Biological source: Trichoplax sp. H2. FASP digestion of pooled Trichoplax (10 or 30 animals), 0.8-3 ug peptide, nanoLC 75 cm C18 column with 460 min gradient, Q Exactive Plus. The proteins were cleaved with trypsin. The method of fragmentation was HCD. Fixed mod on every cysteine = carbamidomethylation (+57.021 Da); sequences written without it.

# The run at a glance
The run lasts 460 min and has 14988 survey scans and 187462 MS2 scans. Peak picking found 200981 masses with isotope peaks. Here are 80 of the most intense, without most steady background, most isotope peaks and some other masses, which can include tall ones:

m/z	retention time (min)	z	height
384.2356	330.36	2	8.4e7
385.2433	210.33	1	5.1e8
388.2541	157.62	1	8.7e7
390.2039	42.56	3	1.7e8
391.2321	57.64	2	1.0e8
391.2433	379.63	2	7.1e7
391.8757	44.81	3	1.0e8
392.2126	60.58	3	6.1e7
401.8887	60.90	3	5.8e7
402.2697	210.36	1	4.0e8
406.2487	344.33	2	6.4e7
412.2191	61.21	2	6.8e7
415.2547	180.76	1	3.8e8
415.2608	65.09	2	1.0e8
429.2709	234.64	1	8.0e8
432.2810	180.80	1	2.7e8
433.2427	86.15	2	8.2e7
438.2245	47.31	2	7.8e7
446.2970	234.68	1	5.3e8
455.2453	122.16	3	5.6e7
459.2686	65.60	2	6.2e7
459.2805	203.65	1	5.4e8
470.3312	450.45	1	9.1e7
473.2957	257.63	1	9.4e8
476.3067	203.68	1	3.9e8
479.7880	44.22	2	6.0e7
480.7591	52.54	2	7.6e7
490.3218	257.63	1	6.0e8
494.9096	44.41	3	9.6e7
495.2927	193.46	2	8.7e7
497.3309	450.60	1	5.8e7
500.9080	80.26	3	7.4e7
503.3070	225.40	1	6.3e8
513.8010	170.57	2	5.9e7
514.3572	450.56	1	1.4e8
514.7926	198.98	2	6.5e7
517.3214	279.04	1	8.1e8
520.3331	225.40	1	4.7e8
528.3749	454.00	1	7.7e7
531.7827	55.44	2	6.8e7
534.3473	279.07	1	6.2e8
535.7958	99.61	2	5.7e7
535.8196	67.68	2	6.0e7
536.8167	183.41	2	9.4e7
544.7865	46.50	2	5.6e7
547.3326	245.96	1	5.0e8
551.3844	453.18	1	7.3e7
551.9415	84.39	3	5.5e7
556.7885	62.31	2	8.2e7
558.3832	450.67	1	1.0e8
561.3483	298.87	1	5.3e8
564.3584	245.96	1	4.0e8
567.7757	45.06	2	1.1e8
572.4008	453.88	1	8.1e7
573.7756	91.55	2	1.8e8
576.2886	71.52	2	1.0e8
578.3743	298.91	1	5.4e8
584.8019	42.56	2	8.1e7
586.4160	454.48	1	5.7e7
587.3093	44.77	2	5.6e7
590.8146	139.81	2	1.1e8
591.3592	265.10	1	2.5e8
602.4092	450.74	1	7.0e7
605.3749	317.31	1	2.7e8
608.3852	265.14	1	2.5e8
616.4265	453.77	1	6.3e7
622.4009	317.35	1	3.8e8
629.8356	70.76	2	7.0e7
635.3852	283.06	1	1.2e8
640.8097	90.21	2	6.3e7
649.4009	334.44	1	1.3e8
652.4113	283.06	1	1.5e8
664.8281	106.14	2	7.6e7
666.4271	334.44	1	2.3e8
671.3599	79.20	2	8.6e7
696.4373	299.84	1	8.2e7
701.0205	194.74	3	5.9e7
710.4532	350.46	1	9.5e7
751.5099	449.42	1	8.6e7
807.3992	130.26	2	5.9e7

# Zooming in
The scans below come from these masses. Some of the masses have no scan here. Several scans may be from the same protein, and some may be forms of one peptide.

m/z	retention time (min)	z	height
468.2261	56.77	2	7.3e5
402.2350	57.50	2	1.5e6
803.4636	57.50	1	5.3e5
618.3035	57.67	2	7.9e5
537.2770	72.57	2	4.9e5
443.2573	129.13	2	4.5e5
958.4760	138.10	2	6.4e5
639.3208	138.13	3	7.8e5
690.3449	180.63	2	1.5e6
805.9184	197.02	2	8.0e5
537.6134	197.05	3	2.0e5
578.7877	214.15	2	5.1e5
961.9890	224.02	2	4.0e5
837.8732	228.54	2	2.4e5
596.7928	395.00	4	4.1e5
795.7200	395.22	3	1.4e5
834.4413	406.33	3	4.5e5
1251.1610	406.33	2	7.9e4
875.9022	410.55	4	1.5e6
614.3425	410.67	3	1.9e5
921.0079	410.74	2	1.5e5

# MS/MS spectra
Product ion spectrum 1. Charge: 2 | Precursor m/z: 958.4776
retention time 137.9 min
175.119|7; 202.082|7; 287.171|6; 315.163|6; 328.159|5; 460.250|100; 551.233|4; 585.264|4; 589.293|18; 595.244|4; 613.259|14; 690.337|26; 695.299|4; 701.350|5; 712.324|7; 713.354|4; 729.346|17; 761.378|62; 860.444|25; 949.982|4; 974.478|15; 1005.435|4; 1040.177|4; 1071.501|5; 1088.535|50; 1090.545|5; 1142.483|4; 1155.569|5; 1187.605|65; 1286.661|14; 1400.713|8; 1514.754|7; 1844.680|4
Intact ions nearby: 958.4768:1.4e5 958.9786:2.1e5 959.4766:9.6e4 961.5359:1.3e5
Top hit: SGGLSNNVVNNVATEPTSR
Reliability: 0.99
Also possible: none
Fragment ions:
y1: 175.119
y4: 460.250
y5: 589.293
y6: 690.337
y7: 761.378
y8: 860.444
y9: 974.478
y10: 1088.535
y11: 1187.605
y12: 1286.661
y13: 1400.713
y14: 1514.754
b3: 202.082
b4: 315.163
b8: 729.346
b12: 1155.569
y10-NH3: 1071.501
b7-NH3: 613.259
b8-NH3: 712.324
a4: 287.171
NNV internal: 328.159

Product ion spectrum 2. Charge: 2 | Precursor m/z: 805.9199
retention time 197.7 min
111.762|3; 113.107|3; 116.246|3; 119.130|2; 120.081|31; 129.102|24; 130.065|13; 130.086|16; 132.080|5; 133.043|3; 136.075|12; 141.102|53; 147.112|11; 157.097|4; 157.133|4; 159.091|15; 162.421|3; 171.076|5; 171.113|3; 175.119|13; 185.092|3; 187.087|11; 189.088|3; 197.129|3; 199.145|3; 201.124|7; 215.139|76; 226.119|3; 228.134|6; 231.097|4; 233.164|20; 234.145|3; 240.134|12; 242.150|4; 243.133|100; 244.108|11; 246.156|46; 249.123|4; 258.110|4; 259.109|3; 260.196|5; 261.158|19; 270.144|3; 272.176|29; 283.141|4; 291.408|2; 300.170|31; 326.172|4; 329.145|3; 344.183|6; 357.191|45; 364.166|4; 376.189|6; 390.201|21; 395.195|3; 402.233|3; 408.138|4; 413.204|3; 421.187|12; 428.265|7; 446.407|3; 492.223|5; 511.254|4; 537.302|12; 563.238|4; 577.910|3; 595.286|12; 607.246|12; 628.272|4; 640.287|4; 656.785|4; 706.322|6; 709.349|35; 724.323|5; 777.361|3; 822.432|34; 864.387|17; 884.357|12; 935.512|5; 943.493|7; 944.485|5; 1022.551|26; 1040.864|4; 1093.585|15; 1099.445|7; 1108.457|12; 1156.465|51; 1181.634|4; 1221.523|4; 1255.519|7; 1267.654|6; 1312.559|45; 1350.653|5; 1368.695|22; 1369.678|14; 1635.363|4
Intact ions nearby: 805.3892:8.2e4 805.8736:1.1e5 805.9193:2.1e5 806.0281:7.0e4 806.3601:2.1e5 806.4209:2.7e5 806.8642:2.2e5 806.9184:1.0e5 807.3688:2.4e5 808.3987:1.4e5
Top hit: LETSSASIIGDNYLK
Reliability: 0.99
Also possible: none
Fragment ions:
y1: 147.112
y2: 260.196
y4: 537.302
y6: 709.349
y7: 822.432
y8: 935.512
y9: 1022.551
y10: 1093.585
y12: 1267.654
y13: 1368.695
b2: 243.133
b3: 344.183
y1-H2O: 129.102
y1-NH3: 130.086
b3-H2O: 326.172
b4-H2O: 413.204
a2: 215.139
Imm-Y: 136.075
Likely interfering peptide: IWGVGSQCESFDAR (2+), giving y1 175.119, y2 246.156, b2 300.170, b3 357.191, y6 724.323, y7 884.357, y9 1099.445, y10 1156.465, y12 1312.559

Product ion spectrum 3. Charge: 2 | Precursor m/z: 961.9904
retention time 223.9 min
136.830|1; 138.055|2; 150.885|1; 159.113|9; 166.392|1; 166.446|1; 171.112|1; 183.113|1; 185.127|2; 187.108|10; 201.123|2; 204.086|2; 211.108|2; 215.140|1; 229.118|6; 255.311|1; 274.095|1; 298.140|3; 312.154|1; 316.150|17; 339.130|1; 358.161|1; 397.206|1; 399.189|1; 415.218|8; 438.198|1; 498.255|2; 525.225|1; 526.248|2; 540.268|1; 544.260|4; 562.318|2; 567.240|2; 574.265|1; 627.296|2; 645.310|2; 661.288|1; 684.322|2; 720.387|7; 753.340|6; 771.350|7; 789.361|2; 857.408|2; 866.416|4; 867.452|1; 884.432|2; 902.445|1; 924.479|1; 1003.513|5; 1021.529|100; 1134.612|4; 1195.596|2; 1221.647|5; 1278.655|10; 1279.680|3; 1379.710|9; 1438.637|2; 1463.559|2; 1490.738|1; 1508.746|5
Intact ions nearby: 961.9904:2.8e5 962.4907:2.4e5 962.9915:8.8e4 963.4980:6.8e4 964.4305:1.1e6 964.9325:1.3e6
Top hit: SVEVETGSIPGFSANSTLK
Reliability: 0.99
Also possible: none
Fragment ions:
y5: 562.318
y7: 720.387
y8: 867.452
y9: 924.479
y10: 1021.529
y11: 1134.612
y12: 1221.647
y13: 1278.655
y14: 1379.710
y15: 1508.746
b2: 187.108
b3: 316.150
b4: 415.218
b5: 544.260
b6: 645.310
b8: 789.361
b9: 902.445
y10-H2O: 1003.513
y15-H2O: 1490.738
b3-H2O: 298.140
b4-H2O: 397.206
b5-H2O: 526.248
b6-H2O: 627.296
b7-H2O: 684.322
b8-H2O: 771.350
b9-H2O: 884.432
a2: 159.113
SI-H2O internal: 183.113
SI internal: 201.123
VE-H2O internal: 211.108
TL internal: 215.140
VE internal: 229.118
EVE internal: 358.161
PGFSAN internal: 574.265

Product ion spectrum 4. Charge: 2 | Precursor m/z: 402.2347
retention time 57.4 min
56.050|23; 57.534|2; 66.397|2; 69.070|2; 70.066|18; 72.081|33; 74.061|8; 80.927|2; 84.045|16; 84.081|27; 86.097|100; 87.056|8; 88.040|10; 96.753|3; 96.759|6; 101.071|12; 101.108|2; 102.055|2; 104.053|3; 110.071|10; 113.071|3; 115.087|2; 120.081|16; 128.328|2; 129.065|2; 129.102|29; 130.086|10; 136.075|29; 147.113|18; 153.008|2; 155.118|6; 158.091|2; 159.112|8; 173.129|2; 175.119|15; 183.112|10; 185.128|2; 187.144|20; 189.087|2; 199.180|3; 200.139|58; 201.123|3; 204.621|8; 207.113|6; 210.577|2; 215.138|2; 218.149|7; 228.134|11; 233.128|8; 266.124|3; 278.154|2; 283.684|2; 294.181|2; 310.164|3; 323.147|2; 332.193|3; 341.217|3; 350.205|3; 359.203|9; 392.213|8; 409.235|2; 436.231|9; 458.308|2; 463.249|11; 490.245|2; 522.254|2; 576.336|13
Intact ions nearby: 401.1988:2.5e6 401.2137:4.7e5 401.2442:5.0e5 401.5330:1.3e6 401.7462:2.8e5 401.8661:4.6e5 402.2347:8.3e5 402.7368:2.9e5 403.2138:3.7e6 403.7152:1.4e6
Top hit: NLLASSAK
Reliability: 0.95
Also possible: none
Fragment ions:
y1: 147.113
y2: 218.149
y4: 392.213
y5: 463.249
y6: 576.336
b2: 228.134
b3: 341.217
y1-H2O: 129.102
y1-NH3: 130.086
y2-NH3: 201.123
a1: 87.056
a2: 200.139
Imm-K-NH3: 84.081
Imm-L/I: 86.097
Imm-K: 101.108

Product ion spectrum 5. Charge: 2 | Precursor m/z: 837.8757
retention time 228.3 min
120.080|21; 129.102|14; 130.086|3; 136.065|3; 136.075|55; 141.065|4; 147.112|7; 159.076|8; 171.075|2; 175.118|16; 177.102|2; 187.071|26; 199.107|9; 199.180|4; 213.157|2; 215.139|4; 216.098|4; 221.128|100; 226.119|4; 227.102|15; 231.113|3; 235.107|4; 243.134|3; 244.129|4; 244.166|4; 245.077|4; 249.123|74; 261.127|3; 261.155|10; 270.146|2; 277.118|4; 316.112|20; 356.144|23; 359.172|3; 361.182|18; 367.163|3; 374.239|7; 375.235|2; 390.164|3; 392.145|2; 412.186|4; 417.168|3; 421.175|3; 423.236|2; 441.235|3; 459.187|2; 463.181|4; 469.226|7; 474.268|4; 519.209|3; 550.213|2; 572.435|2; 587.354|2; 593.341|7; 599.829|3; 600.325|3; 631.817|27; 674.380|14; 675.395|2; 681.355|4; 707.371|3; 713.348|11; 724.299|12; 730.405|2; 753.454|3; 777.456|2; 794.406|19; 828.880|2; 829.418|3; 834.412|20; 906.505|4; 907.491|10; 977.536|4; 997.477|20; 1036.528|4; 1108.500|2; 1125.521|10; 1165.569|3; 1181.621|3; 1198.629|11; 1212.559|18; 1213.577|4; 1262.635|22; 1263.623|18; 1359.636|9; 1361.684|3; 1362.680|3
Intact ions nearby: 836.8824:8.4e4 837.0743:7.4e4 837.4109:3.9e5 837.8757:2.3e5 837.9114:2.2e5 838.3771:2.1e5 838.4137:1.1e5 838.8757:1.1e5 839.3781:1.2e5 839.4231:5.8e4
Top hit: ADEFSQYCSILGER
Reliability: 0.99
Also possible: none
Fragment ions:
y1: 175.118
y3: 361.182
y4: 474.268
y5: 587.354
y6: 674.380
y7: 834.412
y8: 997.477
y9: 1125.521
y10: 1212.559
y11: 1359.636
b2: 187.071
b3: 316.112
b4: 463.181
b5: 550.213
y9-NH3: 1108.500
a2: 159.076
DEF internal: 392.145
Imm-F: 120.080
Imm-Y: 136.075
Likely interfering peptide: TFYPEEISSM(+15.99)VLNK (2+), giving y1 147.112, b2 249.123, y2 261.155, y3 374.239, b3 412.186, y6 707.371, y7 794.406, y8 907.491, y9 1036.528, y10 1165.569

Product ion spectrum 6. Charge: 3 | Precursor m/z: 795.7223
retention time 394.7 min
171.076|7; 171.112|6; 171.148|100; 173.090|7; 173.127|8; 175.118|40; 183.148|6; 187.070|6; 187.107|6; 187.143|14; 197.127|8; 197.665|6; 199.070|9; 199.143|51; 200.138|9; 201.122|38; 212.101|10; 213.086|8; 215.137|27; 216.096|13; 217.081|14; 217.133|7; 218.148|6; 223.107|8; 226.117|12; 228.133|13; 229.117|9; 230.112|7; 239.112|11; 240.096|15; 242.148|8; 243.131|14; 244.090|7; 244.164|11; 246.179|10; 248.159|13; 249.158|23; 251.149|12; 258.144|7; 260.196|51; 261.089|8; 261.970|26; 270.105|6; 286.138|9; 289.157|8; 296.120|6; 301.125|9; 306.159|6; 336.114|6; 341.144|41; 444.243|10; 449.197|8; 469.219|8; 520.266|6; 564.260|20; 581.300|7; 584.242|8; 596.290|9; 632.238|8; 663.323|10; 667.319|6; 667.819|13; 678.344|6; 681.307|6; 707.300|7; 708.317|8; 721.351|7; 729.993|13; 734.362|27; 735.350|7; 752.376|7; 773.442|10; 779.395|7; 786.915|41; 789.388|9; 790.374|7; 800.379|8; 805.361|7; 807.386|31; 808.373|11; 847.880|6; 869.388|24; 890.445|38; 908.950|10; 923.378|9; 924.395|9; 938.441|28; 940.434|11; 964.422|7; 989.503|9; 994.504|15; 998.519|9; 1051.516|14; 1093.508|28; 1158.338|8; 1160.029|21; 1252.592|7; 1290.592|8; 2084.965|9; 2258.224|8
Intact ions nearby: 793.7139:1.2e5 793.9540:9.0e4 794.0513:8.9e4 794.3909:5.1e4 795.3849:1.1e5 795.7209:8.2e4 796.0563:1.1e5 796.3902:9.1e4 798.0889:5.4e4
Top hit: VVSTPRDDKYGDLMESAMELK at M+1
Reliability: 0.90
Also possible: none
Fragment ions:
y2: 260.196
y6: 678.344
y7: 807.386
y8: 938.441
y9: 1051.516
y19^2: 1093.508
b2: 199.143
b9: 998.519
b10^2: 581.300
b12^2: 667.319
b14^2: 789.388
y7-NH3: 790.374
a2: 171.148
STP internal: 286.138
YGDL internal: 449.197
b12^2 13C: 667.819

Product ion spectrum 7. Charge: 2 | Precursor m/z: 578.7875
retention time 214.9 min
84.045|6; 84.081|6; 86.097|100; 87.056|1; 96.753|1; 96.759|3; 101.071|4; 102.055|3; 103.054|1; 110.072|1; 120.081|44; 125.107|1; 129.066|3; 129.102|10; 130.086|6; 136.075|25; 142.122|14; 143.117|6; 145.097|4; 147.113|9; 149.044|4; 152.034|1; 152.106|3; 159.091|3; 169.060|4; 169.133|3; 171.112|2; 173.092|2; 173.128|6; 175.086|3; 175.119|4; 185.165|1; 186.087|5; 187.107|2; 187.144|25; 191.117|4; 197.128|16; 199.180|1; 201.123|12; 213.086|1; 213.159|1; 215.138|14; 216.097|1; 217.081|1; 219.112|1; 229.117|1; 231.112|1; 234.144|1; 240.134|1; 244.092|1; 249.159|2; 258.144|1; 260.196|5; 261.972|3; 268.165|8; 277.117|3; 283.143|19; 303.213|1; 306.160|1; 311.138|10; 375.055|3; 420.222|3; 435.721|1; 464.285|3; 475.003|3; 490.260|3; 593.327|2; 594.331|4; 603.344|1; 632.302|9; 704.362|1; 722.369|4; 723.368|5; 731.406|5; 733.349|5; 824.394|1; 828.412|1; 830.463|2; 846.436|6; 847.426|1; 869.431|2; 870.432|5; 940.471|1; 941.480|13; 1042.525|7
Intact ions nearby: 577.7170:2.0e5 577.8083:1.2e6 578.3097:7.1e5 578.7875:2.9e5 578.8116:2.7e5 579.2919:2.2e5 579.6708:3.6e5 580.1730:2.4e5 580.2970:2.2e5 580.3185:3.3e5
Top hit: FYLTPDWSK
Reliability: 0.99
Also possible: none
Fragment ions:
y1: 147.113
y2: 234.144
y3: 420.222
y5: 632.302
y6: 733.349
y7: 846.436
b2: 311.138
y1-H2O: 129.102
y1-NH3: 130.086
a2: 283.143
PD internal: 213.086
Imm-K-NH3: 84.081
Imm-L/I: 86.097
Imm-F: 120.081
Imm-Y: 136.075
Imm-W: 159.091
Likely interfering peptide: ITAFEEGFLK (2+), giving b2 215.138, y2 260.196, y4 464.285, y5 593.327, y6 722.369, y8 940.471

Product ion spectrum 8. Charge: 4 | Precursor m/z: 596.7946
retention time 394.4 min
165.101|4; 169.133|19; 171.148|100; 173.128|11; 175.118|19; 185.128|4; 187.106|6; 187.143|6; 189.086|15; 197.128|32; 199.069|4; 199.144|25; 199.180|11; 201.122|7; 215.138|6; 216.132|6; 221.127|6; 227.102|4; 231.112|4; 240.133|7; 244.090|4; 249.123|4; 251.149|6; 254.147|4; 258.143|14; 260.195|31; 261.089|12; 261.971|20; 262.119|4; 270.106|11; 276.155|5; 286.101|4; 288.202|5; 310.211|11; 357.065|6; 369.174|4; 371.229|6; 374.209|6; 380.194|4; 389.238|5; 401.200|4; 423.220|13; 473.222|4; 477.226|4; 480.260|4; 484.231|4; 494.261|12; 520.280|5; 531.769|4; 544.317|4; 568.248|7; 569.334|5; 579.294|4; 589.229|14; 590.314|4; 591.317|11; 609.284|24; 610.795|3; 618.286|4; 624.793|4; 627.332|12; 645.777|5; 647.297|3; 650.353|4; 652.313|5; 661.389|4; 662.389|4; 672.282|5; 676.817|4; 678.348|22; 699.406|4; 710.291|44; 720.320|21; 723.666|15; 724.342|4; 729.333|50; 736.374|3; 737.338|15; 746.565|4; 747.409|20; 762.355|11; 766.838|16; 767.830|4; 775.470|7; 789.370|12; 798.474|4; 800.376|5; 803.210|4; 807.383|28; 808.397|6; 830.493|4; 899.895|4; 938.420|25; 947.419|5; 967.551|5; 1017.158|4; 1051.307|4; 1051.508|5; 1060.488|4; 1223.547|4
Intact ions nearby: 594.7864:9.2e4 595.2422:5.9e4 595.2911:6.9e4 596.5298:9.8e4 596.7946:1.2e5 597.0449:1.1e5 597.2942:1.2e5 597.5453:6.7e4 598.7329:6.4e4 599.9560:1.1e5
Top hit: VVSTPRDDKYGDLMESAMELK
Reliability: 0.99
Also possible: none
Fragment ions:
y2: 260.195
y3: 389.238
y4: 520.280
y5: 591.317
y6: 678.348
y7: 807.383
y8: 938.420
y9: 1051.508
y11: 1223.547
y19^3: 729.333
y20^3: 762.355
b2: 199.144
b14^2: 789.370
y3-H2O: 371.229
a2: 171.148

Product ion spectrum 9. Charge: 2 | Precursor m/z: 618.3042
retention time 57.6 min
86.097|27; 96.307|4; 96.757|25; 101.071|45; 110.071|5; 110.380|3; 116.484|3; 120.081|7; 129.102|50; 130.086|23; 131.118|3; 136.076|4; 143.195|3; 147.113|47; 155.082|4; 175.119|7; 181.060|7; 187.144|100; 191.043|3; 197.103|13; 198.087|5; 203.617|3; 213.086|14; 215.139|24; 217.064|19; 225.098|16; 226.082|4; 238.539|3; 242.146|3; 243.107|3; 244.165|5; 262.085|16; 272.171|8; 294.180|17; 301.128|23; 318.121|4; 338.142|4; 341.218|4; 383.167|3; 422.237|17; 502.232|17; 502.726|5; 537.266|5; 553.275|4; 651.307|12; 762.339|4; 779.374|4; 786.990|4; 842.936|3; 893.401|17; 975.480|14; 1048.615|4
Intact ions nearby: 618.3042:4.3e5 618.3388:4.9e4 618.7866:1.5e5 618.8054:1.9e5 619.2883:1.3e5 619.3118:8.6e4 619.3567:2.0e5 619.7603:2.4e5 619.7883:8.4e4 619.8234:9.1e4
Top hit: TLQNQNDGAFK
Reliability: 0.99
Also possible: none
Fragment ions:
y1: 147.113
y2: 294.180
y4: 422.237
y5: 537.266
y6: 651.307
y7: 779.374
y8: 893.401
b2: 215.139
y1-H2O: 129.102
y1-NH3: 130.086
y7-NH3: 762.339
y9-H2O^2: 502.232
y9-NH3^2: 502.726
a2: 187.144
QN internal: 243.107
Imm-L/I: 86.097
Imm-Q: 101.071
Imm-F: 120.081

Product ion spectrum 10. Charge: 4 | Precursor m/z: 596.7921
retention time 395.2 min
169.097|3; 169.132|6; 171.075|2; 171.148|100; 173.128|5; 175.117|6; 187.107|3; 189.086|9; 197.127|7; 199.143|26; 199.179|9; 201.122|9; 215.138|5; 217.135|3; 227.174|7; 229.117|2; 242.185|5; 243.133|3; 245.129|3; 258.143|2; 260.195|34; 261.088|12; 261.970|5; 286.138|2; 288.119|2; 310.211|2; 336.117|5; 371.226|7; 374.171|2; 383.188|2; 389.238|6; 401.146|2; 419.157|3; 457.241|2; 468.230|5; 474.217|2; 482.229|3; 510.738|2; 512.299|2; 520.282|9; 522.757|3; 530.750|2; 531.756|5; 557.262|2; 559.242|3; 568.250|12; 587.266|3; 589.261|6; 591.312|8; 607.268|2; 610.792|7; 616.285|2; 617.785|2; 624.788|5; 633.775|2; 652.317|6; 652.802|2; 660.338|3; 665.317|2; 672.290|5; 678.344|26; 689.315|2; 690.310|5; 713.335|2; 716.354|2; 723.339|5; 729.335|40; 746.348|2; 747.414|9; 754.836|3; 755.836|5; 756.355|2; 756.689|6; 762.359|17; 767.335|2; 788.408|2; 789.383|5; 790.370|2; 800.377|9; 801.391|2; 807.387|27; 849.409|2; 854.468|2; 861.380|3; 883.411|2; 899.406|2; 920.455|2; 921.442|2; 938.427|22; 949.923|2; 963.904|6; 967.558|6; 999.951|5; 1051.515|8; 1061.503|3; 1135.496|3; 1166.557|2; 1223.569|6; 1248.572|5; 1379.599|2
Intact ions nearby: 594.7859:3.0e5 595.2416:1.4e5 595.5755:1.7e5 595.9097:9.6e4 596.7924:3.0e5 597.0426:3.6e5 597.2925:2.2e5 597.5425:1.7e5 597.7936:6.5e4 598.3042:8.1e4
The same precursor as scan 8. Recurring here: scan 8's y5, y6, y7, y8, y9, y11, y19^3 and y20^3.
Top hit: VVSTPRDDKYGDLMESAMELK
Reliability: 0.99
Also possible: none
Fragment ions:
y2: 260.195
y3: 389.238
y4: 520.282
y5: 591.312
y6: 678.344
y7: 807.387
y8: 938.427
y9: 1051.515
y10: 1166.557
y11: 1223.569
y19^3: 729.335
y20^3: 762.359
b2: 199.143
b14^2: 789.383
y2-H2O: 242.185
y3-H2O: 371.226
y6-H2O: 660.338
y7-NH3: 790.370
a2: 171.148
VS-H2O internal: 169.097
ST-H2O internal: 171.075
VS internal: 187.107
ST internal: 189.086
DL-CO internal: 201.122
EL-CO internal: 215.138
LM-CO internal: 217.135
DL internal: 229.117
EL internal: 243.133
LM internal: 245.129
ME internal: 261.088
STP internal: 286.138
ESA internal: 288.119
YGD internal: 336.117
LME internal: 374.171
MESA internal: 419.157

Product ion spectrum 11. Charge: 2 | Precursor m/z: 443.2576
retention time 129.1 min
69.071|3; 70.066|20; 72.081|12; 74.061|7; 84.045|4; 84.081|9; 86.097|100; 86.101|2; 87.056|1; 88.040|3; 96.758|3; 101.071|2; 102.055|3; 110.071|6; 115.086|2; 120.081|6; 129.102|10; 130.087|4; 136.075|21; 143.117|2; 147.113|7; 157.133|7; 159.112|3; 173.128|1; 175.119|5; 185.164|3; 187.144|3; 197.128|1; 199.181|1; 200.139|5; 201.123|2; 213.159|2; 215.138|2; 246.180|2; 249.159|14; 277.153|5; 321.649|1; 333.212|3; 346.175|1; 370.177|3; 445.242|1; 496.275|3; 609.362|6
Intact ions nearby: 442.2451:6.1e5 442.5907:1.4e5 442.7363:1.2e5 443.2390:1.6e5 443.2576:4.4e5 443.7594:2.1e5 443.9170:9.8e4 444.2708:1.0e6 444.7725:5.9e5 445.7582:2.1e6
Top hit: IYLYSVK
Reliability: 0.99
Also possible: none
Fragment ions:
y1: 147.113
y2: 246.180
y3: 333.212
y4: 496.275
y5: 609.362
b2: 277.153
y1-H2O: 129.102
y1-NH3: 130.087
a2: 249.159
Imm-V: 72.081
Imm-K-NH3: 84.081
Imm-L/I: 86.097
Imm-Y: 136.075

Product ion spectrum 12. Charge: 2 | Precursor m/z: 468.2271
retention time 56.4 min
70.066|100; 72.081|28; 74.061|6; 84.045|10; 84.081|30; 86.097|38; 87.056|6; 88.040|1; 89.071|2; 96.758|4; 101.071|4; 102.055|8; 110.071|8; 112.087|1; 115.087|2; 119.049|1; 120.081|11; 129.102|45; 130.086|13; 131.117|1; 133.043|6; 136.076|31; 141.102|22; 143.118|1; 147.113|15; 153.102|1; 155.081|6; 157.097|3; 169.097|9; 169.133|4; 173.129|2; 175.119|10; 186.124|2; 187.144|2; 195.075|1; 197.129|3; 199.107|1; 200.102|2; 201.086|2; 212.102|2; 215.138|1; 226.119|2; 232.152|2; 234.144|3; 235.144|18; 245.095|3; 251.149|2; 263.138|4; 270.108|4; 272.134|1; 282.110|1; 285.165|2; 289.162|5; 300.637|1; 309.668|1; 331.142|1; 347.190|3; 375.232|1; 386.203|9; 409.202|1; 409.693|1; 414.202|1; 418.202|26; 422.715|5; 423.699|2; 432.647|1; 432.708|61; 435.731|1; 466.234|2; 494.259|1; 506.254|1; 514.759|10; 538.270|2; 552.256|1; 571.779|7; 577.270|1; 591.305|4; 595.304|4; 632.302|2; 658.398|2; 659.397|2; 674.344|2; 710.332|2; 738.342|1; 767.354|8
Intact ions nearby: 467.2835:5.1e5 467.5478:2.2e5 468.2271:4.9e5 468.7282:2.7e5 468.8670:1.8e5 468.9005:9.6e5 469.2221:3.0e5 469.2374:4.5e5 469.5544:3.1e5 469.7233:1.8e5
Top hit: APGDTFAEK
Reliability: 0.99
Also possible: none
Fragment ions:
y1: 147.113
y3: 347.190
y4: 494.259
y5: 595.304
y6: 710.332
y7: 767.354
y8^2: 432.708
b2: 169.097
b3: 226.119
y1-H2O: 129.102
y1-NH3: 130.086
y8-H2O^2: 423.699
a2: 141.102
PGD internal: 270.108
Imm-P: 70.066
Imm-T: 74.061
Imm-E-H2O: 84.045
Imm-K-NH3: 84.081
Imm-D: 88.040
Imm-E: 102.055
Imm-F: 120.081

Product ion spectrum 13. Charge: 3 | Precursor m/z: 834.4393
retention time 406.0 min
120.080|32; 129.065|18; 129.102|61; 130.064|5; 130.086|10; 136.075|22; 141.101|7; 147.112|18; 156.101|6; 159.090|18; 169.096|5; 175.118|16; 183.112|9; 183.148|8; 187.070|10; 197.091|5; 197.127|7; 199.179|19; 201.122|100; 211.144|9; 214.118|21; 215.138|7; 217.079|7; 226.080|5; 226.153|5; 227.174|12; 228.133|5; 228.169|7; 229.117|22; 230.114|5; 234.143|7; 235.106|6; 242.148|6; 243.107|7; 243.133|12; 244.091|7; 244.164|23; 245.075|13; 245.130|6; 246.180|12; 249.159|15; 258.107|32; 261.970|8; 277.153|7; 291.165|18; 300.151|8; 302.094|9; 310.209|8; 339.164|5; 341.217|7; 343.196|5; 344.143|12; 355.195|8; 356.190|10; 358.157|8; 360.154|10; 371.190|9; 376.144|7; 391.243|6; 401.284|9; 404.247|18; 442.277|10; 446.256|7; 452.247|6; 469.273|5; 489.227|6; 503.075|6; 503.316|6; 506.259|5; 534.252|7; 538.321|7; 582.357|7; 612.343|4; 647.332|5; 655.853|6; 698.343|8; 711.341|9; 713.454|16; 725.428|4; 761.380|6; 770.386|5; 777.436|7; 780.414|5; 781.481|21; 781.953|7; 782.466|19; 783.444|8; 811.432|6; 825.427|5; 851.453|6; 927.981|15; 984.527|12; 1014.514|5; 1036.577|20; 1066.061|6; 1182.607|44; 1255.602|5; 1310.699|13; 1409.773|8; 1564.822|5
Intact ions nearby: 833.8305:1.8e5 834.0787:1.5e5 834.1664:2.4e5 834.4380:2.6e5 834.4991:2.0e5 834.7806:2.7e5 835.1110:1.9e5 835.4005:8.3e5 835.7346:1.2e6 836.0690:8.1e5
Top hit: AGELYIWDLNQVDRDPLVIGSK
Reliability: 0.99
Also possible: none
Fragment ions:
y1: 147.112
y2: 234.143
y3: 291.165
y4: 404.247
y5: 503.316
y7: 713.454
y14^2: 777.436
y16^2: 927.981
y17^2: 984.527
y18^2: 1066.061
b2: 129.065
b3: 258.107
b4: 371.190
b5: 534.252
b6: 647.332
y1-H2O: 129.102
y1-NH3: 130.086
a3: 230.114
a4: 343.196
a5: 506.259
GEL internal: 300.151
PLV internal: 310.209
LNQ internal: 356.190
Imm-Y: 136.075
Imm-W: 159.090

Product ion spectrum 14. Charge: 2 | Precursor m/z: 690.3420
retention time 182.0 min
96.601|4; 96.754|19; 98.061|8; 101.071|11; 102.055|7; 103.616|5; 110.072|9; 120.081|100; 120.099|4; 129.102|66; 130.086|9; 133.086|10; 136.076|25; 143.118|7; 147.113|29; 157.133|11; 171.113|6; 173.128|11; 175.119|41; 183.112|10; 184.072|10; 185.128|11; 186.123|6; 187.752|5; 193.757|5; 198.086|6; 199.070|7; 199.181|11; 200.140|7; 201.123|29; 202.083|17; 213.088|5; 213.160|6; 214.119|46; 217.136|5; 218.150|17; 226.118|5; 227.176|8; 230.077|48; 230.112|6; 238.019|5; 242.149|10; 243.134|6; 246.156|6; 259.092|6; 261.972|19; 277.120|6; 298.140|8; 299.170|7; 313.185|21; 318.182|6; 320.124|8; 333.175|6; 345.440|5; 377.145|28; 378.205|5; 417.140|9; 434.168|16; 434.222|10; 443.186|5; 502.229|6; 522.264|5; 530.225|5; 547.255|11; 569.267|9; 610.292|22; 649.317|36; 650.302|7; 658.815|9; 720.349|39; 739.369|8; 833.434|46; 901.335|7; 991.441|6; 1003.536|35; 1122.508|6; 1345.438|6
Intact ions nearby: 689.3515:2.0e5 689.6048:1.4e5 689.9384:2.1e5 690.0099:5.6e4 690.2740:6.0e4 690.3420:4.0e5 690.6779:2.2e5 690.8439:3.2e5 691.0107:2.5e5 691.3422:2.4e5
Top hit: NDFGLLAGSATDAK
Reliability: 0.99
Also possible: none
Fragment ions:
y1: 147.113
y2: 218.150
y3: 333.175
y4: 434.222
y7: 649.317
y8: 720.349
y9: 833.434
y11: 1003.536
b2: 230.077
b3: 377.145
b4: 434.168
b5: 547.255
y1-H2O: 129.102
y1-NH3: 130.086
y2-H2O: 200.140
y2-NH3: 201.123
b4-NH3: 417.140
b5-NH3: 530.225
a2: 202.083
GL-CO internal: 143.118
LA-CO internal: 157.133
GL internal: 171.113
LA internal: 185.128
LL-CO internal: 199.181
LL internal: 227.176
LAG internal: 242.149
FGL internal: 318.182
DFG internal: 320.124
Imm-F: 120.081

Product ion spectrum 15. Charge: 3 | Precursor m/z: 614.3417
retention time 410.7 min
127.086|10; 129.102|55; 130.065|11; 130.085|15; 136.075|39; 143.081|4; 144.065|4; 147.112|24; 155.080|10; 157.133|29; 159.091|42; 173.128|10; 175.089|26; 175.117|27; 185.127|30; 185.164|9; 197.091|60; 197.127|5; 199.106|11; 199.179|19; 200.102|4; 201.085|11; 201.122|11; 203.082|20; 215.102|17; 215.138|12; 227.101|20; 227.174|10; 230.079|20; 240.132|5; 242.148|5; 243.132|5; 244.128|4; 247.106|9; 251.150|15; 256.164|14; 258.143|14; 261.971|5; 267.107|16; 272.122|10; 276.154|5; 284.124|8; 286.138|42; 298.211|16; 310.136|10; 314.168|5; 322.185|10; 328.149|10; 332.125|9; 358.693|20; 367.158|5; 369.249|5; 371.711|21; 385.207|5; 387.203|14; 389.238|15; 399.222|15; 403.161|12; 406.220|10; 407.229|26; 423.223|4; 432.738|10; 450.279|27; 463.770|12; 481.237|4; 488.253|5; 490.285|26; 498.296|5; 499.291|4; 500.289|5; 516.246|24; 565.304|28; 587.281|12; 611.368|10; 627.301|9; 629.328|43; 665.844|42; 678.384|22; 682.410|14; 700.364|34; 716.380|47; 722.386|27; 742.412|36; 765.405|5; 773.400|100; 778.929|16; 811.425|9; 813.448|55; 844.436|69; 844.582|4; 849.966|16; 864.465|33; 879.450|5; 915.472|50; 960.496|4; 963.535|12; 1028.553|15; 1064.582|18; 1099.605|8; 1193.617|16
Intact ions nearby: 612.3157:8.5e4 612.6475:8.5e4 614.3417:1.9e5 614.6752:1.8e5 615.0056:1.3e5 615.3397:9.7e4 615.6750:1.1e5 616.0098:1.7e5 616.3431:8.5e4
Top hit: MAEAILLAIAAGPETLEK
Reliability: 0.99
Also possible: none
Fragment ions:
y1: 147.112
y2: 276.154
y3: 389.238
y4: 490.285
y6: 716.380
y6^2: 358.693
y7: 773.400
y7^2: 387.203
y8: 844.436
y9: 915.472
y10: 1028.553
b2: 203.082
b3: 332.125
b4: 403.161
b5: 516.246
b6: 629.328
b7: 742.412
b8: 813.448
y1-H2O: 129.102
y1-NH3: 130.085
y2-H2O: 258.143
y2-NH3^2: 130.065
a2: 175.089
a5: 488.253
AAG internal: 200.102
AIA internal: 256.164
AEA internal: 272.122
GPE internal: 284.124
AIL internal: 298.211
PET-H2O internal: 310.136
EAI internal: 314.168
PET internal: 328.149
LAIA internal: 369.249
AEAI internal: 385.207

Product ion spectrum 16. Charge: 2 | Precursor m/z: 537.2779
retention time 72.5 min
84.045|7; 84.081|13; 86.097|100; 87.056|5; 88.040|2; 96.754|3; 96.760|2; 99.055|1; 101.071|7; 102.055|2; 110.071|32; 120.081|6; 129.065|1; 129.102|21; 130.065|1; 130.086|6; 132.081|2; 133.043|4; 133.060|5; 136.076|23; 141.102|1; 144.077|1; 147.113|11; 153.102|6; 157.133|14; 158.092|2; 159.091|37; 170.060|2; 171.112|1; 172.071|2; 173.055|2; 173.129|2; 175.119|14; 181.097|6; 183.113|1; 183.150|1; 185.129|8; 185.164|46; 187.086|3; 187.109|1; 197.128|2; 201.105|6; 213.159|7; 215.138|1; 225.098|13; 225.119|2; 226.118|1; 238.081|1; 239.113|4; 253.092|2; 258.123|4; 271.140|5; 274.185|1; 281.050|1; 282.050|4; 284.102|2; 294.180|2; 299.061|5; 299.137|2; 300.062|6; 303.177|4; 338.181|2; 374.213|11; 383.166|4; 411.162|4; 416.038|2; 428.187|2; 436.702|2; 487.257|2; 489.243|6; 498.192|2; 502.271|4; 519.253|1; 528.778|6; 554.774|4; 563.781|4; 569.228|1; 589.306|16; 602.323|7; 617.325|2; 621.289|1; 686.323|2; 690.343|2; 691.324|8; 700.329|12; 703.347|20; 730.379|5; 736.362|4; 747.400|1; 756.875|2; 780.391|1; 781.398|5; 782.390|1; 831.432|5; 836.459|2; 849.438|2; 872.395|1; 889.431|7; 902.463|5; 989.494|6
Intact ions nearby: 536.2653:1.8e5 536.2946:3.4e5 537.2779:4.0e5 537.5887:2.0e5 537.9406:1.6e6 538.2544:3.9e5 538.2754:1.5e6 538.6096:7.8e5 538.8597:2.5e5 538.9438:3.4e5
Top hit: LAWNSAQQR
Reliability: 0.98
Also possible: none
Fragment ions:
y1: 175.119
y2: 303.177
y4: 502.271
y5: 589.306
y6: 703.347
y7: 889.431
b2: 185.129
y1-NH3: 158.092
y6-NH3: 686.323
y7-NH3: 872.395
y7-NH3^2: 436.702
a2: 157.133
Imm-Q-NH3: 84.045
Imm-L/I: 86.097
Imm-N: 87.056
Imm-Q: 101.071
Imm-W: 159.091
Likely interfering peptide: VIGTDHSATQLDQAR (3+), giving b2 213.159, y3 374.213, y4 489.243, y5 602.323, y6 730.379, y7 831.432, y8 902.463

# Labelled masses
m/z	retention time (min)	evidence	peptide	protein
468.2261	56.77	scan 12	APGDTFAEK	Transporter (B3S9D7)
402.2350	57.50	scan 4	NLLASSAK	Sec16 Sec23-binding domain-containing protein (B3S631)
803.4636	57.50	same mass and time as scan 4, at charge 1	NLLASSAK	Sec16 Sec23-binding domain-containing protein (B3S631)
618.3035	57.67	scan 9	TLQNQNDGAFK	Sec16 Sec23-binding domain-containing protein (B3S631)
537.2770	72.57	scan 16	LAWNSAQQR	Sec16 Sec23-binding domain-containing protein (B3S631)
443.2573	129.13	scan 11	IYLYSVK	Sec16 Sec23-binding domain-containing protein (B3S631)
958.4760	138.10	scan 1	SGGLSNNVVNNVATEPTSR	Sec16 Sec23-binding domain-containing protein (B3S631)
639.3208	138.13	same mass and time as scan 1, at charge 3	SGGLSNNVVNNVATEPTSR	Sec16 Sec23-binding domain-containing protein (B3S631)
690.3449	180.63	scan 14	NDFGLLAGSATDAK	Sec16 Sec23-binding domain-containing protein (B3S631)
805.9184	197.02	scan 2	LETSSASIIGDNYLK	Sec16 Sec23-binding domain-containing protein (B3S631)
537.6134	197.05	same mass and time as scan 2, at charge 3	LETSSASIIGDNYLK	Sec16 Sec23-binding domain-containing protein (B3S631)
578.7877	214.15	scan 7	FYLTPDWSK	Transporter (B3S9D7)
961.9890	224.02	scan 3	SVEVETGSIPGFSANSTLK	Sec16 Sec23-binding domain-containing protein (B3S631)
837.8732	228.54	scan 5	ADEFSQYCSILGER	Sec16 Sec23-binding domain-containing protein (B3S631)
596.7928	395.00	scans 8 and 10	VVSTPRDDKYGDLMESAMELK	Transporter (B3S9D7)
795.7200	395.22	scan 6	VVSTPRDDKYGDLMESAMELK at M+1	Transporter (B3S9D7)
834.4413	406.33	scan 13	AGELYIWDLNQVDRDPLVIGSK	Sec16 Sec23-binding domain-containing protein (B3S631)
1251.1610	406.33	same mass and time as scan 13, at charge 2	AGELYIWDLNQVDRDPLVIGSK	Sec16 Sec23-binding domain-containing protein (B3S631)
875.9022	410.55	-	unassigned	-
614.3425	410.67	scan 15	MAEAILLAIAAGPETLEK	Sec16 Sec23-binding domain-containing protein (B3S631)
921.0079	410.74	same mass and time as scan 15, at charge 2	MAEAILLAIAAGPETLEK	Sec16 Sec23-binding domain-containing protein (B3S631)

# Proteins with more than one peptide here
- Scans 1, 2, 3, 4, 5, 9, 11, 13, 14, 15 and 16: 11 peptides of Sec16 Sec23-binding domain-containing protein (TRIADDRAFT_64202, B3S631, Trichoplax adhaerens). These scans cover residues 16-45, 91-120, 387-401, 466-483, 533-546, 603-621 and 688-717 of its 978 residues.
- Scans 6, 7, 8, 10 and 12: 3 peptides of Transporter (TRIADDRAFT_64302, B3S9D7, Trichoplax adhaerens). These scans cover residues 284-292, 574-582 and 585-605 of its 613 residues.